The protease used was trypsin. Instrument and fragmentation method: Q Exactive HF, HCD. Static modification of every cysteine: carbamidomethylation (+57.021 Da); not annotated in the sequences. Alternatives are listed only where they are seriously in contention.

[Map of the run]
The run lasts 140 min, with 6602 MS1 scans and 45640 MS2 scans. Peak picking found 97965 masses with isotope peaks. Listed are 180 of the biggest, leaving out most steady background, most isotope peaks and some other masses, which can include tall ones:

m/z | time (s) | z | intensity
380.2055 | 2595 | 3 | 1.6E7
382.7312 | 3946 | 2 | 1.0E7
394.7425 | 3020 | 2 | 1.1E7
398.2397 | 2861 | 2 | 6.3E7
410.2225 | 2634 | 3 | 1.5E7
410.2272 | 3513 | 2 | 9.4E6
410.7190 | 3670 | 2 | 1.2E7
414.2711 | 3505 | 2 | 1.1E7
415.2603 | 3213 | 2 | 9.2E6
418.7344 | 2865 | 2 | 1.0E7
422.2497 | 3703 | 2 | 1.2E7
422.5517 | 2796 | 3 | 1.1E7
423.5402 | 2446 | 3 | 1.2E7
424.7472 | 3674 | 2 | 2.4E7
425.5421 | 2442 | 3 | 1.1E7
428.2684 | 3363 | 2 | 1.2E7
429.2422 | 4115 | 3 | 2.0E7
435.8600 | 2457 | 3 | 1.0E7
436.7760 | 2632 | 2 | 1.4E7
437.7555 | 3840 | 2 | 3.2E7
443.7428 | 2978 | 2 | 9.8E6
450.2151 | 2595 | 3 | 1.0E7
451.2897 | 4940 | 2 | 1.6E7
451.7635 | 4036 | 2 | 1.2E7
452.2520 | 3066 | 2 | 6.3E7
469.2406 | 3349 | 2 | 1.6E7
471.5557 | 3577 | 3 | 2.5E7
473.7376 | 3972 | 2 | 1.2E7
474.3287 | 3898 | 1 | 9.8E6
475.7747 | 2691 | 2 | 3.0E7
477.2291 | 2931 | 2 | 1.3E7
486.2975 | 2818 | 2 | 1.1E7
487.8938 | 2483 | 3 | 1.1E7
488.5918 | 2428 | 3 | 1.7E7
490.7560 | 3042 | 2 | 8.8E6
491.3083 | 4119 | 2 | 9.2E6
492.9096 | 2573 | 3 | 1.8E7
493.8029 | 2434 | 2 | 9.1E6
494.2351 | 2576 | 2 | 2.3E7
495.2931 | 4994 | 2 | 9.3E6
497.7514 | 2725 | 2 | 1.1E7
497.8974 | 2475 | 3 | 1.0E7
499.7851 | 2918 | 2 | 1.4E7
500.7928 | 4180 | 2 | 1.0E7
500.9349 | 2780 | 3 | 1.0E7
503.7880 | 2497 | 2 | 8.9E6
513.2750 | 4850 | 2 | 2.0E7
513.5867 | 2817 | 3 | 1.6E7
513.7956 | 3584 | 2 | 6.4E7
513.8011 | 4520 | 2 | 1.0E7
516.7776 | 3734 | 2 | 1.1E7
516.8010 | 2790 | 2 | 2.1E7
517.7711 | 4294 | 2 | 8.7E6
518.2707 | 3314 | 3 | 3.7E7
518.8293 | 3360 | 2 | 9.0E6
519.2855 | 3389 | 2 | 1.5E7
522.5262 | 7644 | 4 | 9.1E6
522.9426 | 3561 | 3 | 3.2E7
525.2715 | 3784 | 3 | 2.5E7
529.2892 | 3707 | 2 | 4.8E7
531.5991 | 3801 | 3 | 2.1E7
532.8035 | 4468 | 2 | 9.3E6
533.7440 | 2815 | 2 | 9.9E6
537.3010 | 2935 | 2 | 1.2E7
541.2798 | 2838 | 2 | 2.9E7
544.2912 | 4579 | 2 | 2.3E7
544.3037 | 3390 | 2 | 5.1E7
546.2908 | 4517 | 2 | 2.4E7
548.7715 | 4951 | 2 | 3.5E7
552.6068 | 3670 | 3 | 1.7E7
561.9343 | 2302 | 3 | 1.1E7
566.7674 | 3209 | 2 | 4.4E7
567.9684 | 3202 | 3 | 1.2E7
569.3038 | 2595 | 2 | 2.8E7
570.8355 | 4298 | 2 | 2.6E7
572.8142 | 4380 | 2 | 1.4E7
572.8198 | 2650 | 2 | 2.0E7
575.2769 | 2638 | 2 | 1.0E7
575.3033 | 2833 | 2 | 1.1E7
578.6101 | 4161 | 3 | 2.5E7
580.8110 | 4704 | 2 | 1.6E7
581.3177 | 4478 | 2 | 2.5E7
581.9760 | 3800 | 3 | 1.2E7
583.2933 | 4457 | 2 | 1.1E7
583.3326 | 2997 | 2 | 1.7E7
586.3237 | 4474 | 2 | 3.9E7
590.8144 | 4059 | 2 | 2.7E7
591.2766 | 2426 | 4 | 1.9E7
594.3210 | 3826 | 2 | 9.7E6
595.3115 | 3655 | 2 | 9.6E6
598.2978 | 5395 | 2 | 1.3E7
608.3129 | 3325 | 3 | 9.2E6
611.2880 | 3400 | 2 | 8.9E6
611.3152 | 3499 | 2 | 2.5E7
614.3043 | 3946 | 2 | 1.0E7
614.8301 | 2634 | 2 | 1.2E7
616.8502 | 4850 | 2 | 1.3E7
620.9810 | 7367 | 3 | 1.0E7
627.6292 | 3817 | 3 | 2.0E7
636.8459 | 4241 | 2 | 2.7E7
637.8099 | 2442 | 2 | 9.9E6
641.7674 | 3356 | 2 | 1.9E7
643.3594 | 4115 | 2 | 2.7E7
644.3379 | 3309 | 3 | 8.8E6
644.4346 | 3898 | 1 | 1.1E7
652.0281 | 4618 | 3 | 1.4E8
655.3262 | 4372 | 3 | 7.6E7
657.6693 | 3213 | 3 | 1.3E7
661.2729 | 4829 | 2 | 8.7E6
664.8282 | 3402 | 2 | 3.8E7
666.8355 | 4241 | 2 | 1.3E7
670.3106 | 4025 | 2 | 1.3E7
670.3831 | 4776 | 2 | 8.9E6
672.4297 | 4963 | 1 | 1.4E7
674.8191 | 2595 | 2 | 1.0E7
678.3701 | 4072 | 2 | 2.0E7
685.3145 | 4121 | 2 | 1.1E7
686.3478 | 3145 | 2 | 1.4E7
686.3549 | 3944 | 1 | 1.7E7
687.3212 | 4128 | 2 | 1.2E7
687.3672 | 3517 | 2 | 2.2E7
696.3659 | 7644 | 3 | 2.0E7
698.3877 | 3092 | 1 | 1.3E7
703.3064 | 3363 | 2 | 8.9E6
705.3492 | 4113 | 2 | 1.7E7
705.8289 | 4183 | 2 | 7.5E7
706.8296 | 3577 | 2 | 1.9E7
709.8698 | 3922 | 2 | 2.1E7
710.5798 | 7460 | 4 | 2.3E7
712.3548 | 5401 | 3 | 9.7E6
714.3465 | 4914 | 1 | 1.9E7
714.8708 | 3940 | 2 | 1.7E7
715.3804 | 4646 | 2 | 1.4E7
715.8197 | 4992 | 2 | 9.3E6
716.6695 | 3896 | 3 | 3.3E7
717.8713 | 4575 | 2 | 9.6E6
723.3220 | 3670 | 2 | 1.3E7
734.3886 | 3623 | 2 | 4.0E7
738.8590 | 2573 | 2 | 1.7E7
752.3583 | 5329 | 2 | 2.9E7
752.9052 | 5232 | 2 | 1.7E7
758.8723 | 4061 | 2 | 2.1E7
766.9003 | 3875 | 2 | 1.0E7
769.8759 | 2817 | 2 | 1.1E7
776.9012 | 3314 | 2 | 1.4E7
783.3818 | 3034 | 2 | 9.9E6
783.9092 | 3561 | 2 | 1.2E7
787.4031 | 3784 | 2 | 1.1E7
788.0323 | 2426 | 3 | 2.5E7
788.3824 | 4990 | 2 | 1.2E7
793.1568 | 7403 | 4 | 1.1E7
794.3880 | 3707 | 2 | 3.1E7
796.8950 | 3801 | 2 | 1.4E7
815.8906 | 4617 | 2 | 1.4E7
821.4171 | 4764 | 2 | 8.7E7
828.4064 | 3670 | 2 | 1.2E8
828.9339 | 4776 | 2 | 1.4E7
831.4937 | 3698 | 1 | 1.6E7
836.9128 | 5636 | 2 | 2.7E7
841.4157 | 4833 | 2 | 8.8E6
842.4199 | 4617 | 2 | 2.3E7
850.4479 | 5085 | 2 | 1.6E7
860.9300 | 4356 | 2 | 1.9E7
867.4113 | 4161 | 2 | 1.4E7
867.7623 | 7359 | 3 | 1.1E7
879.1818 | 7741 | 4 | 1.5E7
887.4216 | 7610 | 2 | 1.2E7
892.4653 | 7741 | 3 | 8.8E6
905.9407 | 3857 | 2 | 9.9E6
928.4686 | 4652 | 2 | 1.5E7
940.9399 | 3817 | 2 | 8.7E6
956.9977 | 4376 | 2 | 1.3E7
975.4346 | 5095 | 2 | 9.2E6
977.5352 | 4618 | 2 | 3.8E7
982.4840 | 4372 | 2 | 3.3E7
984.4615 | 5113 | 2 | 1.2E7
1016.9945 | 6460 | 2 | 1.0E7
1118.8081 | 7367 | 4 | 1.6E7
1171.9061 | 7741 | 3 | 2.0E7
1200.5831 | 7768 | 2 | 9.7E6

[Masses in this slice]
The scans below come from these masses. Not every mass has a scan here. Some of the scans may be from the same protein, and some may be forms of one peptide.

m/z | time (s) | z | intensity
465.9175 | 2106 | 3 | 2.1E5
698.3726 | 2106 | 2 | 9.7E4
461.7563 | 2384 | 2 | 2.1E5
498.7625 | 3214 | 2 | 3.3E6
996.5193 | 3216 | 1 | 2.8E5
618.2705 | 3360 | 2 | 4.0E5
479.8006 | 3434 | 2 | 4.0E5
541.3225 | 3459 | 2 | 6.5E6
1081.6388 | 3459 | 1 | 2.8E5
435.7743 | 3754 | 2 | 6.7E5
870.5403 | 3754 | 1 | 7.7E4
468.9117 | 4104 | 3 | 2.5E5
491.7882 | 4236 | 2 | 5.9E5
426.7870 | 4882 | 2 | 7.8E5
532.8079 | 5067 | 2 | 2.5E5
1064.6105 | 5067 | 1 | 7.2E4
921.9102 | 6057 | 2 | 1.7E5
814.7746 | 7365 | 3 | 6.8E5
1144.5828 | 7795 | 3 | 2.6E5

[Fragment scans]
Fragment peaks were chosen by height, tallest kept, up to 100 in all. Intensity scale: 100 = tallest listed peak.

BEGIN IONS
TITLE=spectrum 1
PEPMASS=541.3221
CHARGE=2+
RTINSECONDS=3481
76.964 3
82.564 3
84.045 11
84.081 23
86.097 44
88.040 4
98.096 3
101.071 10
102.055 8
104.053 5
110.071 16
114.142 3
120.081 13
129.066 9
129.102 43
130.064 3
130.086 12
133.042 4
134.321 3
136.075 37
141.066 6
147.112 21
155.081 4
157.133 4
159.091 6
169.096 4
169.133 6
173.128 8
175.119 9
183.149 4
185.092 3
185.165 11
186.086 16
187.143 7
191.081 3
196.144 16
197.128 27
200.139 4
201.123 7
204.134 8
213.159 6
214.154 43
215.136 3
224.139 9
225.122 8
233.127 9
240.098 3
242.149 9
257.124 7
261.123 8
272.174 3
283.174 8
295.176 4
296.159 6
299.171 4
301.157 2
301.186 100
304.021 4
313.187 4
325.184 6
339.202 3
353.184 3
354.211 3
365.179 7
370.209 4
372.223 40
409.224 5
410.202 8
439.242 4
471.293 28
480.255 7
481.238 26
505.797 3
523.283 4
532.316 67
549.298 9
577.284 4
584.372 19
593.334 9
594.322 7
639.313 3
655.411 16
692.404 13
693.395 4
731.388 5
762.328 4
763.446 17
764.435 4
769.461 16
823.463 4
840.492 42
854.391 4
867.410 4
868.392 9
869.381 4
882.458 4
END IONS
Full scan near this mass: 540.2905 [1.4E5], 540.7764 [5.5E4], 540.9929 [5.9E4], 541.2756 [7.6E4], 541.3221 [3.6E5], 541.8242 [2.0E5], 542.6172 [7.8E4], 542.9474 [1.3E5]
Assigned peaks:
y1 147.112
y2 204.134
y3 301.186
y4 372.223
y5 471.293
y6 584.372
y7 655.411
y8 769.461
y9 840.492
b2 242.149
b3 313.187
y1-18 129.102
y1-17 130.086
y3-18 283.174
y4-18 354.211
y9-17 823.463
b2-18 224.139
b2-17 225.122
b3-18 295.176
b3-17 296.159
b4-17 410.202
b5-18 480.255
b5-17 481.238
b6-18 593.334
b6-17 594.322
b7-18 692.404
b7-17 693.395
b8-18 763.446
b8-17 764.435
a1 101.071
a2 214.154
precursor-18^2 532.316
int. PG 155.081
int. AP 169.096
int. IV-28 185.165
int. AN 186.086
int. IV 213.159
int. ANA 257.124
int. IAN 299.171
int. VAPG 325.184
int. IANA 370.209
imm Q-17 84.045
imm K-17 84.081
imm L/I 86.097
Proposed sequence: QIANAIVAPGK [99%]

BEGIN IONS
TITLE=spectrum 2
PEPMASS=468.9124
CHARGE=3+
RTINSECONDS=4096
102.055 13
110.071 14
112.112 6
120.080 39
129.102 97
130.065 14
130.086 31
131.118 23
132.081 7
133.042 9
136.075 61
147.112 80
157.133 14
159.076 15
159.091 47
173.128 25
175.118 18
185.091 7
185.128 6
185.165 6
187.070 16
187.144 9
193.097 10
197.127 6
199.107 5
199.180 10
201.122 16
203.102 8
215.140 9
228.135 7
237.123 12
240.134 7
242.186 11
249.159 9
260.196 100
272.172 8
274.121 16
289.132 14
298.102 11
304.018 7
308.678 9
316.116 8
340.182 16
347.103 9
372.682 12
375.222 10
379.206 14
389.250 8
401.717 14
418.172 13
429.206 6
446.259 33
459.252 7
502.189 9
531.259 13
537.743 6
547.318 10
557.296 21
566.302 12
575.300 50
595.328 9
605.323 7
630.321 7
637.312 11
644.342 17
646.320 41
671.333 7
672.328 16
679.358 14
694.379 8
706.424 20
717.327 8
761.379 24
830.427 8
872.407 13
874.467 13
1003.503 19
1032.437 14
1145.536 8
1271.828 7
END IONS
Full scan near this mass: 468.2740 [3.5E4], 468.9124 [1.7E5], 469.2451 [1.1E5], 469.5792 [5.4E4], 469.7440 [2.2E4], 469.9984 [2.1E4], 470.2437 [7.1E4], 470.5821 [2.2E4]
Assigned peaks: no ion series assigned
Proposed sequence: unknown

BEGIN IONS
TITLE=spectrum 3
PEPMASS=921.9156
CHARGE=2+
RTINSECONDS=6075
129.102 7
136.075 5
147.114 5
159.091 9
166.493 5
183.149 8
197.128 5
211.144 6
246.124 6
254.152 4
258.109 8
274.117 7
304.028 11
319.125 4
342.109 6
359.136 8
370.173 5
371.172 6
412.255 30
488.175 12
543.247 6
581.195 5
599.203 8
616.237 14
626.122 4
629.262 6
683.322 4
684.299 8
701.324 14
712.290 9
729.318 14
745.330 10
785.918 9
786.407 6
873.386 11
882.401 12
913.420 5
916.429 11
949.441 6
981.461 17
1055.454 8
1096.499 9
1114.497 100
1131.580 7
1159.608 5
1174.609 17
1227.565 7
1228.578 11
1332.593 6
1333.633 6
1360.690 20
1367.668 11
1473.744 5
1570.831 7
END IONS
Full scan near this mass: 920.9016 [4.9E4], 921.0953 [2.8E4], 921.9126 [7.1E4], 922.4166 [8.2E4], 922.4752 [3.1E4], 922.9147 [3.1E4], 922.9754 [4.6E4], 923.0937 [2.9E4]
Assigned peaks:
y3 370.173
y5 629.262
y7 873.386
y10 1114.497
y11 1227.565
b3 359.136
b4 488.175
b5 616.237
b6 729.318
y10-18 1096.499
b5-17 599.203
b6-17 712.290
a6 701.324
imm W 159.091
y11 isotope 1228.578
Proposed sequence: WGDQ(deam)QIPGSPFCVHVD [85%]; WGDQQ(deam)IPGSPFCVHVD [5%]

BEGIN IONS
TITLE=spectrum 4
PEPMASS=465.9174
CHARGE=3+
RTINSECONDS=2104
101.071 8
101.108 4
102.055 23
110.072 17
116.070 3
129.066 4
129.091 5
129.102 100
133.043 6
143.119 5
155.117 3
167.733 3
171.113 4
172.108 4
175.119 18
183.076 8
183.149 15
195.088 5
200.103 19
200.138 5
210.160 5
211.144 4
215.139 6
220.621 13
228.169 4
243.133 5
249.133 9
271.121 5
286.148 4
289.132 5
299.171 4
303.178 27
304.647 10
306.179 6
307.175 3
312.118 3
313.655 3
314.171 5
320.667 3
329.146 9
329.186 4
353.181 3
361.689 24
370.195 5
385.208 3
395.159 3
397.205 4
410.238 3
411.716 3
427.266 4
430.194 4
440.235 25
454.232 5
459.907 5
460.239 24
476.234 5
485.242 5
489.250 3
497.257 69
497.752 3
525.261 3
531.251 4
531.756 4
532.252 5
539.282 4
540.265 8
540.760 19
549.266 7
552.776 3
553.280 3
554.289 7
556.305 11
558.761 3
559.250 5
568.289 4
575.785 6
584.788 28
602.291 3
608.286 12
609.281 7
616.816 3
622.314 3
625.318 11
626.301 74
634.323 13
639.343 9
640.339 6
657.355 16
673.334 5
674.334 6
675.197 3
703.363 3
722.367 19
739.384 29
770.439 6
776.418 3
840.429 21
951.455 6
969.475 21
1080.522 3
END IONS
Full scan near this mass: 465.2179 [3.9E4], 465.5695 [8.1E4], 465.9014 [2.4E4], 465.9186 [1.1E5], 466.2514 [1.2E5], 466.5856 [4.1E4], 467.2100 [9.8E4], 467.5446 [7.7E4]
Assigned peaks:
y1 175.119
y2 303.178
y3 440.235
y3^2 220.621
y4 497.257
y4^2 249.133
y5 626.301
y5^2 313.655
y6 739.384
y6^2 370.195
y7 840.429
y8 969.475
y8^2 485.242
y9^2 549.266
y10^2 584.788
y11^2 634.323
b2 228.169
b4 427.266
b5 556.305
b6 657.355
b6^2 329.186
b7 770.439
y2-17 286.148
y5-18 608.286
y5-17 609.281
y5-18^2 304.647
y7-18^2 411.716
y8-18 951.455
y8-18^2 476.234
y9-18^2 540.265
y9-17^2 540.760
y10-18^2 575.785
y11-18^2 625.318
b2-18 210.160
b2-17 211.144
b4-17 410.238
b5-17 539.282
b6-18 639.343
b6-17^2 320.667
a1 101.108
precursor-18^3 459.907
precursor-17^3 460.239
int. VA-28 143.119
int. VA 171.113
int. AQ-28 172.108
int. GH 195.088
int. AQ 200.103
int. TL 215.139
int. LE 243.133
int. VAQ 299.171
int. AQE 329.146
int. AQET 430.194
imm Q 101.071
imm E 102.055
imm H 110.072
Proposed sequence: KVAQETLEGHQR [99%]

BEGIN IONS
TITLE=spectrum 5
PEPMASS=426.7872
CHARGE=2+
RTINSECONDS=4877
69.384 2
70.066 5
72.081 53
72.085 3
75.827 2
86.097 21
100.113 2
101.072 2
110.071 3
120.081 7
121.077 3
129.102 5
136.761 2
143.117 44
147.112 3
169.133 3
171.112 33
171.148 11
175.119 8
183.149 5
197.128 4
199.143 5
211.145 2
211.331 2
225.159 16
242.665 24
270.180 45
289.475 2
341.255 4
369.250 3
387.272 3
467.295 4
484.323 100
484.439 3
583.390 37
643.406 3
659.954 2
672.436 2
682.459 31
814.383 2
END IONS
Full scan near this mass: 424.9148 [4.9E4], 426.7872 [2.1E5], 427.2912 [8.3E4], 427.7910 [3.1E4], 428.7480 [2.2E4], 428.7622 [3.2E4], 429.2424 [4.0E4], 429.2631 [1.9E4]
Assigned peaks:
y1 175.119
y3 387.272
y4 484.323
y4^2 242.665
y5 583.390
y6 682.459
b2 171.112
b3 270.180
b4 369.250
y4-17 467.295
a2 143.117
a4 341.255
int. VP-28 169.133
int. VV-28 171.148
int. VP 197.128
int. VV 199.143
imm P 70.066
imm V 72.081
imm L/I 86.097
Proposed sequence: GLVVPVIR [75%]
Protein: Acetyltransferase component of pyruvate dehydrogenase complex (aceF, A0A9E4KB75, Candidatus Thiodiazotropha), if the peptide is right

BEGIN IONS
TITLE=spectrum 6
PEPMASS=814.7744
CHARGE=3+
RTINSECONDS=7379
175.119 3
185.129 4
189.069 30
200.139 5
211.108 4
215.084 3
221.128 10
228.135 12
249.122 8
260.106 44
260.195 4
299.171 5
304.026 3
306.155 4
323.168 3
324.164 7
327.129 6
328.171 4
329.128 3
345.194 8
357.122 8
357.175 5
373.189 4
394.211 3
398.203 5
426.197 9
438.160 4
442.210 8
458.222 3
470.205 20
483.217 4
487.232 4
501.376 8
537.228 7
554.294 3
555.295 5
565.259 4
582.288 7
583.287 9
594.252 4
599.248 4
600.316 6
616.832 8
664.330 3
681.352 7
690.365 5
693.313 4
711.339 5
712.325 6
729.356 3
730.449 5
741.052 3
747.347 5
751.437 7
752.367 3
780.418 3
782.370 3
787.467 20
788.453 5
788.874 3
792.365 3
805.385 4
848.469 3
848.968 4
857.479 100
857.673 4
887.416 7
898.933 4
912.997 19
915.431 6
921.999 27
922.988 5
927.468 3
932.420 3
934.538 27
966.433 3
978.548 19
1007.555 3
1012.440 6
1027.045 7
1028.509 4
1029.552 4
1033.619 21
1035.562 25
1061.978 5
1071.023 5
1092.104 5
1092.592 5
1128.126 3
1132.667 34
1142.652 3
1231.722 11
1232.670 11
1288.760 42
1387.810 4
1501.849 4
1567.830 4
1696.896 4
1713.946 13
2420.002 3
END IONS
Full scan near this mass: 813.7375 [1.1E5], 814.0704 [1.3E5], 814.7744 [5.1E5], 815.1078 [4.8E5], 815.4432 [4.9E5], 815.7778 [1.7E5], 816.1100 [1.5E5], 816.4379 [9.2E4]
Assigned peaks:
y2 260.195
y4 501.376
y6 730.449
y7 787.467
y8 934.538
y10 1132.667
y12 1288.760
y14^2 751.437
y16 1713.946
y16^2 857.479
y17^2 921.999
y18^2 978.548
y19^2 1035.562
y20^2 1092.104
b2 189.069
b3 260.106
b4 373.189
b5 487.232
b6 600.316
b7 729.356
y16-18^2 848.469
y16-17^2 848.968
y17-18^2 912.997
y19-17^2 1027.045
b5-17 470.205
b6-17 583.287
b7-18 711.339
b7-17 712.325
a4 345.194
int. AL 185.129
int. LN-28 200.139
int. LN 228.135
int. ALN 299.171
int. PDN 327.129
int. NLE 357.175
int. PDNV 426.197
int. PDNVG 483.217
int. PDNVGV 582.288
Proposed sequence: GMALNLEPDNVGVVVFGNDKLIK [99%]

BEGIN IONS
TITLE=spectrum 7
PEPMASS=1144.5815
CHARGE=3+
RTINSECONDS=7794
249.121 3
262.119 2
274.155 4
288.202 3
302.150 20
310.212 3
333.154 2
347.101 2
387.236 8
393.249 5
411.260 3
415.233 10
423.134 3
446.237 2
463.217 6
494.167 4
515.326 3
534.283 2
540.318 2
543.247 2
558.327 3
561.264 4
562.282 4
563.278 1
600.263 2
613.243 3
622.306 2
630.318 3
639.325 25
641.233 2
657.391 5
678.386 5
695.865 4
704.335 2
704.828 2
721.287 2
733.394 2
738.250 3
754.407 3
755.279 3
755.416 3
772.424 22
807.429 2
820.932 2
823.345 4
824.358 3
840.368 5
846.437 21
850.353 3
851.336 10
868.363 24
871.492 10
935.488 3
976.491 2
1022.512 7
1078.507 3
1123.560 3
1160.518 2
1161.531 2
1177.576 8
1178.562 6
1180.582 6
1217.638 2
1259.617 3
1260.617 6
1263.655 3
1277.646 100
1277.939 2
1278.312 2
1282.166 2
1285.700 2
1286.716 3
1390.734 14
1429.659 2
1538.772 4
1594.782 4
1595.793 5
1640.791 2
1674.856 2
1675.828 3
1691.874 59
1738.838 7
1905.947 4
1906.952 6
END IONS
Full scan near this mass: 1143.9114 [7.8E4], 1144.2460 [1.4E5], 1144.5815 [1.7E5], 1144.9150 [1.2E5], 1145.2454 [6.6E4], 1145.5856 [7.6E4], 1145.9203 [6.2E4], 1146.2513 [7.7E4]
Assigned peaks: no ion series assigned
Proposed sequence: not identified

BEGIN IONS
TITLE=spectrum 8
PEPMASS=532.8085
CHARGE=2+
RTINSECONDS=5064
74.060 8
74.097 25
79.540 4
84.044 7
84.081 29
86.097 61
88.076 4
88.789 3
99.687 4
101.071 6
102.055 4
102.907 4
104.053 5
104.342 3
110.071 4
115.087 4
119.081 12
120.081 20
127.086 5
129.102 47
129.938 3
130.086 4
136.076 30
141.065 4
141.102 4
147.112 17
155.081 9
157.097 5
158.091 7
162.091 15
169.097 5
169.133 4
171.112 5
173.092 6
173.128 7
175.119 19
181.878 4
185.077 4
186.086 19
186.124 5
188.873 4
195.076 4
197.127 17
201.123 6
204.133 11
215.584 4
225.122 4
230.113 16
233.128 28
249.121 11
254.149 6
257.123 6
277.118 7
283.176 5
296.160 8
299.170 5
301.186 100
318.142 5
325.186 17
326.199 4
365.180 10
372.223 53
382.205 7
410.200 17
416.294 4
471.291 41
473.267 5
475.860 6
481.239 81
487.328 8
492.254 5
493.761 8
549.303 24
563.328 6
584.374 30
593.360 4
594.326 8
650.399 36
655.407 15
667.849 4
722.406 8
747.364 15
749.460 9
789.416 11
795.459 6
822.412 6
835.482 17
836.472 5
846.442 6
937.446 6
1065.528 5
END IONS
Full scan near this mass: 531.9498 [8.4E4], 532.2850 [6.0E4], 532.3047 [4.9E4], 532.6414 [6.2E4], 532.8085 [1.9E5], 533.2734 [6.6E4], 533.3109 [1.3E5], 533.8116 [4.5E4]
Compared with scan 1, this peptide measures about 17.03 Da lighter. The peaks in common include that scan's y1, y2, y3, y4, y5, y6 and y7. Shifted by that mass: scan 1's b2 to 225.122, b3 to 296.160.
Assigned peaks:
y1 147.112
y2 204.133
y3 301.186
y4 372.223
y5 471.291
y6 584.374
y7 655.407
b2 225.122
b3 296.160
b4 410.200
b5 481.239
b6 594.326
y1-18 129.102
y1-17 130.086
y2-18 186.124
y3-18 283.176
a1 84.044
a2 197.127
a4 382.205
int. PG-28 127.086
int. AP-28 141.102
int. PG 155.081
int. AN-28 158.091
int. AP 169.097
int. VA 171.112
int. AN 186.086
int. ANA 257.123
int. IAN 299.170
int. VAPG 325.186
imm K-17 84.081
imm L/I 86.097
imm Q 101.071
Proposed sequence: (pyro)-QIANAIVAPGK [99%]

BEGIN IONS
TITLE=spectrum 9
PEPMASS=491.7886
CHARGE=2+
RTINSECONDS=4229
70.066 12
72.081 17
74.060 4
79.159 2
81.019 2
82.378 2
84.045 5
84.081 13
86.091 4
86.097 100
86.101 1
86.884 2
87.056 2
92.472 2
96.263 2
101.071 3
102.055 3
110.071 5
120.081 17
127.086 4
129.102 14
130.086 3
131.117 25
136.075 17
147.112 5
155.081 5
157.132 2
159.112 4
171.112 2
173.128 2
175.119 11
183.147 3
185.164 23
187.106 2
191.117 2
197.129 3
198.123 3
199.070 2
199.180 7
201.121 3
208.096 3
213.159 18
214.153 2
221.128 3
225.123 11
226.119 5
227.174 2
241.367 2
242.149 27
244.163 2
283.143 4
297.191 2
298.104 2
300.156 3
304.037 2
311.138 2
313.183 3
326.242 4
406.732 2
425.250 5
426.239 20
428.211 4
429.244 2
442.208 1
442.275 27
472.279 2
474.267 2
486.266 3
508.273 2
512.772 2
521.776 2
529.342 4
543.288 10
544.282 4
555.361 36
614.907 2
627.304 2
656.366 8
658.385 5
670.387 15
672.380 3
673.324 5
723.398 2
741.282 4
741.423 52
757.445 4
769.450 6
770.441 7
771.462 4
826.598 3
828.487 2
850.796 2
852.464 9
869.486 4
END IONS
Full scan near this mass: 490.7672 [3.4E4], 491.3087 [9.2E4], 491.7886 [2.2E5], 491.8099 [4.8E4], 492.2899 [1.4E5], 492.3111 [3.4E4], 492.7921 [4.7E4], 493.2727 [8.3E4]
Assigned peaks:
y1 175.119
y4 442.275
y5 555.361
y6 670.387
y7 741.423
y8 869.486
b2 242.149
b3 313.183
b4 428.211
y4-17 425.250
y8-17 852.464
y8-18^2 426.239
b2-17 225.123
a2 214.153
int. PG-28 127.086
int. PG 155.081
int. GI 171.112
int. ADI 300.156
imm P 70.066
imm Q-17 84.045
imm L/I 86.097
imm Q 101.071
Proposed sequence: LQADIPGIR [95%]

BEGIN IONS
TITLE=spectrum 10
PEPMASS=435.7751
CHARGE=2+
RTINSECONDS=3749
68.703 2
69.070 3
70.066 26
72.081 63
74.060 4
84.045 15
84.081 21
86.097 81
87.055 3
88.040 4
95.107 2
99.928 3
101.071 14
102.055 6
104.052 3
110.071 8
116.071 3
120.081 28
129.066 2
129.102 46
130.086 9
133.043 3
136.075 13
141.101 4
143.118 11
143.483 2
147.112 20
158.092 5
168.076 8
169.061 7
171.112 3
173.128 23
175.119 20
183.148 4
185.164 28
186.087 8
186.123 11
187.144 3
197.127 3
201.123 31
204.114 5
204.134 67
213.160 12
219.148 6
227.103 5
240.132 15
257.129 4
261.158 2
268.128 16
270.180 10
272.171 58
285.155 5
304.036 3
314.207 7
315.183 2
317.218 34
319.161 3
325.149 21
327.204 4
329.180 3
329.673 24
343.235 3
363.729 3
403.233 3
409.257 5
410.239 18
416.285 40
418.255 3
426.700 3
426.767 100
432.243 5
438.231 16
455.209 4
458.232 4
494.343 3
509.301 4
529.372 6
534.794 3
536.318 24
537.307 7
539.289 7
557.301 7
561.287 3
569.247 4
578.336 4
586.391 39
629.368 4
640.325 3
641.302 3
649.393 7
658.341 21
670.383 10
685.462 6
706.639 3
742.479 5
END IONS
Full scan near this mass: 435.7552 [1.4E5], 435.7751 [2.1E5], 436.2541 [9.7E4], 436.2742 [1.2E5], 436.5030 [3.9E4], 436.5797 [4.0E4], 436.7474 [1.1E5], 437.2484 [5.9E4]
Assigned peaks:
y1 147.112
y2 204.134
y3 317.218
y4 416.285
y5 529.372
y6 586.391
y7 685.462
y7^2 343.235
y8 742.479
b2 186.087
b3 285.155
y1-18 129.102
y1-17 130.086
y2-18 186.123
b2-18 168.076
b2-17 169.061
b3-17 268.128
b4-17 325.149
b5-17 438.231
b6-18 536.318
b6-17 537.307
a1 101.071
a2 158.092
precursor-18^2 426.767
int. GL-28 143.118
int. GL 171.112
int. LV-28 185.164
int. LV 213.160
int. VGL 270.180
int. GVGL 327.204
imm V 72.081
imm Q-17 84.045
imm K-17 84.081
imm L/I 86.097
Proposed sequence: QGVGLVIGK [99%]
Another precursor seems to contribute: SLLVADPR (2+, m/z 435.76): y1 175.119, b2 201.123, y2 272.171, b3 314.207, y4 458.232, y5 557.301, y6 670.383

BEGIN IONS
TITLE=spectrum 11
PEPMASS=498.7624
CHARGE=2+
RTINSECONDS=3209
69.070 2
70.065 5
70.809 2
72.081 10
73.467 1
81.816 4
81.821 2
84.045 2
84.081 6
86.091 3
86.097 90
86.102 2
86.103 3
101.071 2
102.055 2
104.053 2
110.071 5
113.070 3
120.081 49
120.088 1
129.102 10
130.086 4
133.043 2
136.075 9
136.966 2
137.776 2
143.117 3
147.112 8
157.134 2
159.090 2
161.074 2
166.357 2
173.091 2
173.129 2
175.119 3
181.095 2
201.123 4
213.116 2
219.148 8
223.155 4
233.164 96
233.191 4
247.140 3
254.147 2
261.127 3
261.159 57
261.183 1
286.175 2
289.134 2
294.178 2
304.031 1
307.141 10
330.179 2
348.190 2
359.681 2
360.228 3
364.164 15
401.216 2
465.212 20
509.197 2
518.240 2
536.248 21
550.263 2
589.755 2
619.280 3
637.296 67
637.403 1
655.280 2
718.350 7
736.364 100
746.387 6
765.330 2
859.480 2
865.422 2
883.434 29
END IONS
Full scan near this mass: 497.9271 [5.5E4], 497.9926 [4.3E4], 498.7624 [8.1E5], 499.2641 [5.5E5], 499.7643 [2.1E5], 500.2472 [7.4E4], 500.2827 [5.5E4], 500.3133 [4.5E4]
Assigned peaks:
y1 147.112
y2 307.141
y3 364.164
y4 465.212
y5 536.248
y6 637.296
y7 736.364
y8 883.434
b2 261.159
b3 360.228
y1-18 129.102
y1-17 130.086
y2-18 289.134
y5-18 518.240
y6-18 619.280
y7-18 718.350
y7-18^2 359.681
y8-18 865.422
a2 233.164
int. TA 173.091
int. VT-28 173.129
int. VT 201.123
int. FVT-18 330.179
int. FVT 348.190
imm V 72.081
imm K-17 84.081
imm L/I 86.097
imm F 120.081
imm C(cam) 133.043
Proposed sequence: IFVTATGCK [99%]

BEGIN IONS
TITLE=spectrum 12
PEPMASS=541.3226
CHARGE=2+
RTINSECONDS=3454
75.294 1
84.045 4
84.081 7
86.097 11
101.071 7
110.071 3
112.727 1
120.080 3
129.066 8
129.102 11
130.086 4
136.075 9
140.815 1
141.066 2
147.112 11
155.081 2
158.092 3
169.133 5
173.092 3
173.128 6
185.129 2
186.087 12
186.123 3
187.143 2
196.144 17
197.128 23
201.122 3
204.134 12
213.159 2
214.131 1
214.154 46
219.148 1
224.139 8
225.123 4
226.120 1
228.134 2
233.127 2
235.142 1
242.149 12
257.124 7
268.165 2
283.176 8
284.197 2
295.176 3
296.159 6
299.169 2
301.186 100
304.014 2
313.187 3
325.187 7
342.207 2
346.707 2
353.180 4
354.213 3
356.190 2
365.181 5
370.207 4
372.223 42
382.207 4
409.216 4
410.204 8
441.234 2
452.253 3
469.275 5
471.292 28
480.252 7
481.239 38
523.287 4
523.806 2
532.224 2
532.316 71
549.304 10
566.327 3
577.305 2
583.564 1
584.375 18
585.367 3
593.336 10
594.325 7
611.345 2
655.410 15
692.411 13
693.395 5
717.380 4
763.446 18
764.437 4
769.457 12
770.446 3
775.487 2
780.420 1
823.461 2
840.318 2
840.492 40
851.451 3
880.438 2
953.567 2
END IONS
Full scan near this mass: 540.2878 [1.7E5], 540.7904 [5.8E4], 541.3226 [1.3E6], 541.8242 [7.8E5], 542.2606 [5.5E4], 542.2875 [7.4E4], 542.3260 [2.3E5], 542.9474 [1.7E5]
The same precursor as scan 1 and at about the same time. Shared peaks include that scan's y2, y3, y4, y5, y6, y7, y8 and y9.
Assigned peaks:
y1 147.112
y2 204.134
y3 301.186
y4 372.223
y5 471.292
y6 584.375
y7 655.410
y8 769.457
y9 840.492
y10 953.567
b2 242.149
b3 313.187
b6 611.345
y1-18 129.102
y1-17 130.086
y2-18 186.123
y3-18 283.176
y4-18 354.213
y9-17 823.461
b2-18 224.139
b2-17 225.123
b3-18 295.176
b3-17 296.159
b4-18 409.216
b4-17 410.204
b5-18 480.252
b5-17 481.239
b6-18 593.336
b6-17 594.325
b7-18 692.411
b7-17 693.395
b8-18 763.446
a1 101.071
a2 214.154
precursor-18^2 532.316
int. PG 155.081
int. AN-28 158.092
int. IA 185.129
int. AN 186.087
int. IV 213.159
int. APG 226.120
int. ANA 257.124
int. VAP 268.165
int. AIV 284.197
int. IAN 299.169
int. VAPG 325.187
int. IANA 370.207
imm Q-17 84.045
imm K-17 84.081
imm L/I 86.097
Proposed sequence: QIANAIVAPGK [99%]

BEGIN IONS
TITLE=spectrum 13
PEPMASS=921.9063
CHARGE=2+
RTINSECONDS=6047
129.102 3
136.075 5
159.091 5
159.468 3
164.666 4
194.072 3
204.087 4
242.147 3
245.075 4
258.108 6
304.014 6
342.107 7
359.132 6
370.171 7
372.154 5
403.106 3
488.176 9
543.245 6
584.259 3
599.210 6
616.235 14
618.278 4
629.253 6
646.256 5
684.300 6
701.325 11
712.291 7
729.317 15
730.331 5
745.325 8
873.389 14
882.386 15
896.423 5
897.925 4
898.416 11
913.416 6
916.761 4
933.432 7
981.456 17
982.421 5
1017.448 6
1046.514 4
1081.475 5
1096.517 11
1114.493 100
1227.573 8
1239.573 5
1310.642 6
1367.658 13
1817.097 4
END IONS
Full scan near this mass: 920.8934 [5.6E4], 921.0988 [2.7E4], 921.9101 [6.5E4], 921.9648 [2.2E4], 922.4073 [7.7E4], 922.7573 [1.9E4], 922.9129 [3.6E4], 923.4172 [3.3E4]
The same precursor as scan 3 and at about the same time. The peaks in common include scan 3's b3, b4, b5, b6, y3, y7, y10 and y11.
Assigned peaks:
y3 370.171
y7 873.389
y9 1017.448
y10 1114.493
y11 1227.573
b3 359.132
b4 488.176
b5 616.235
b6 729.317
b5-17 599.210
b6-17 712.291
a6 701.325
int. QI 242.147
int. DQ(deam) 245.075
int. Q(deam)Q 258.108
imm W 159.091
Proposed sequence: WGDQ(deam)QIPGSPFCVHVD [85%]

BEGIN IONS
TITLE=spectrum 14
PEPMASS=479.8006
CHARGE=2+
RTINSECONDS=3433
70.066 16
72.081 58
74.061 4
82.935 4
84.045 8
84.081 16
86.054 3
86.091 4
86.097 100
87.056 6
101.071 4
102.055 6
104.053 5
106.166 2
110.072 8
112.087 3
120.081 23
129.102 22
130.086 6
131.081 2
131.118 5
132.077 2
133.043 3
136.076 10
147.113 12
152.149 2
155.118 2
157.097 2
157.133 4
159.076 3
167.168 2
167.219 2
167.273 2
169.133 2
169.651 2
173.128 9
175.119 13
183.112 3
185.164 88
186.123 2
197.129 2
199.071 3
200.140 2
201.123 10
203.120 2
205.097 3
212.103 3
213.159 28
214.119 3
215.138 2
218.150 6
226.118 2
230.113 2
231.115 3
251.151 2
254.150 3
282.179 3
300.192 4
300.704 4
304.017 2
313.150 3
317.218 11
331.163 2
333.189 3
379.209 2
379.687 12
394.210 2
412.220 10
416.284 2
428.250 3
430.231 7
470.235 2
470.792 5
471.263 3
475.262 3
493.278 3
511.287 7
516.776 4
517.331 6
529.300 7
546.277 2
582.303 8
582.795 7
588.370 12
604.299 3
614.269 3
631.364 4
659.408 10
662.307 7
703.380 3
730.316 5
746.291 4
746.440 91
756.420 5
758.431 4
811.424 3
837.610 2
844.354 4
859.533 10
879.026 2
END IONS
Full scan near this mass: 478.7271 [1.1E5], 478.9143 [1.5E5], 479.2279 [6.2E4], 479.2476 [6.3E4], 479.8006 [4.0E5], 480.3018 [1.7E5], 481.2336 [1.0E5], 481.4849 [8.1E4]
Assigned peaks:
y1 147.113
y2 218.150
y3 317.218
y4 416.284
y5 517.331
y6 588.370
y7 659.408
y8 746.440
b2 213.159
b3 300.192
y1-18 129.102
y1-17 130.086
y2-18 200.140
y2-17 201.123
b3-18 282.179
a2 185.164
precursor-18^2 470.792
int. SA-28 131.081
int. SA 159.076
int. SAA-18 212.103
int. SAA 230.113
int. SAAT 331.163
imm V 72.081
imm T 74.061
imm K-17 84.081
imm L/I 86.097
Proposed sequence: VLSAATVVAK [99%]

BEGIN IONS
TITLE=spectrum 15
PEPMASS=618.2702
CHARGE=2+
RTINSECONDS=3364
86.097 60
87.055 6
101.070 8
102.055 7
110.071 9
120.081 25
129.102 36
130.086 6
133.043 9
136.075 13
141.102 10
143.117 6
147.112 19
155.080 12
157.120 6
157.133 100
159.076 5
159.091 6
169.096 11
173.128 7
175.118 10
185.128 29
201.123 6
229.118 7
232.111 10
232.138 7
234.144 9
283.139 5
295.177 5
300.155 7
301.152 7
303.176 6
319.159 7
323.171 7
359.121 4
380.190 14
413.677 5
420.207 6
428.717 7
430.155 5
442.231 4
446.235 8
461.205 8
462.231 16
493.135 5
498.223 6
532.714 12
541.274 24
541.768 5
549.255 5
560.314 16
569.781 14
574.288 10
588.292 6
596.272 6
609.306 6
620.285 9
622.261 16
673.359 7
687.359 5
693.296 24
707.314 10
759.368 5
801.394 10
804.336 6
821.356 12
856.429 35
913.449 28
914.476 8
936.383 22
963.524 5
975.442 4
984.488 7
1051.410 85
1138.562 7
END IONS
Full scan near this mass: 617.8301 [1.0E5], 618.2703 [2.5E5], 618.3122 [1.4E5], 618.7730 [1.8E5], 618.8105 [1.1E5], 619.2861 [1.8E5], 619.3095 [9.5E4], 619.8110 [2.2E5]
Assigned peaks:
y1 147.112
y3 462.231
y4 622.261
y5 693.296
y6 821.356
y7 936.383
y8 1051.410
b2 185.128
b3 300.155
y1-18 129.102
y1-17 130.086
y6-17 804.336
a2 157.133
int. LD-28 201.123
int. LD 229.118
int. DDQ 359.121
int. DDQA 430.155
imm L/I 86.097
imm Q 101.070
imm E 102.055
imm C(cam) 133.043
imm W 159.091
Proposed sequence: ALDDQACWEK [99%]

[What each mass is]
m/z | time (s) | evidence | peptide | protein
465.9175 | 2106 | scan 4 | KVAQETLEGHQR | -
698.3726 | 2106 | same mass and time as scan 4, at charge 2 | KVAQETLEGHQR | -
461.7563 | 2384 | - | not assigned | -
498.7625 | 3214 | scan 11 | IFVTATGCK | -
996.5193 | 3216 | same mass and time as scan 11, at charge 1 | IFVTATGCK | -
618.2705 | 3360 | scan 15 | ALDDQACWEK | -
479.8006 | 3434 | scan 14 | VLSAATVVAK | -
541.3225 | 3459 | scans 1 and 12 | QIANAIVAPGK | -
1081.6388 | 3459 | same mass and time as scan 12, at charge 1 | QIANAIVAPGK | -
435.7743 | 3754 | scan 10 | QGVGLVIGK | -
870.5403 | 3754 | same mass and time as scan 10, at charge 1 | QGVGLVIGK | -
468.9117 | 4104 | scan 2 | not assigned | -
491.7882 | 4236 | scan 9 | LQADIPGIR | -
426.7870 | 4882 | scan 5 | GLVVPVIR (uncertain) | aceF, if the peptide is right
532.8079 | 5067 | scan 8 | (pyro)-QIANAIVAPGK | -
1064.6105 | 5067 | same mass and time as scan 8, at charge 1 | (pyro)-QIANAIVAPGK | -
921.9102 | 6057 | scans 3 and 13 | WGDQ(deam)QIPGSPFCVHVD | -
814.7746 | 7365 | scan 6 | GMALNLEPDNVGVVVFGNDKLIK | -
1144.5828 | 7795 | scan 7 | not assigned | -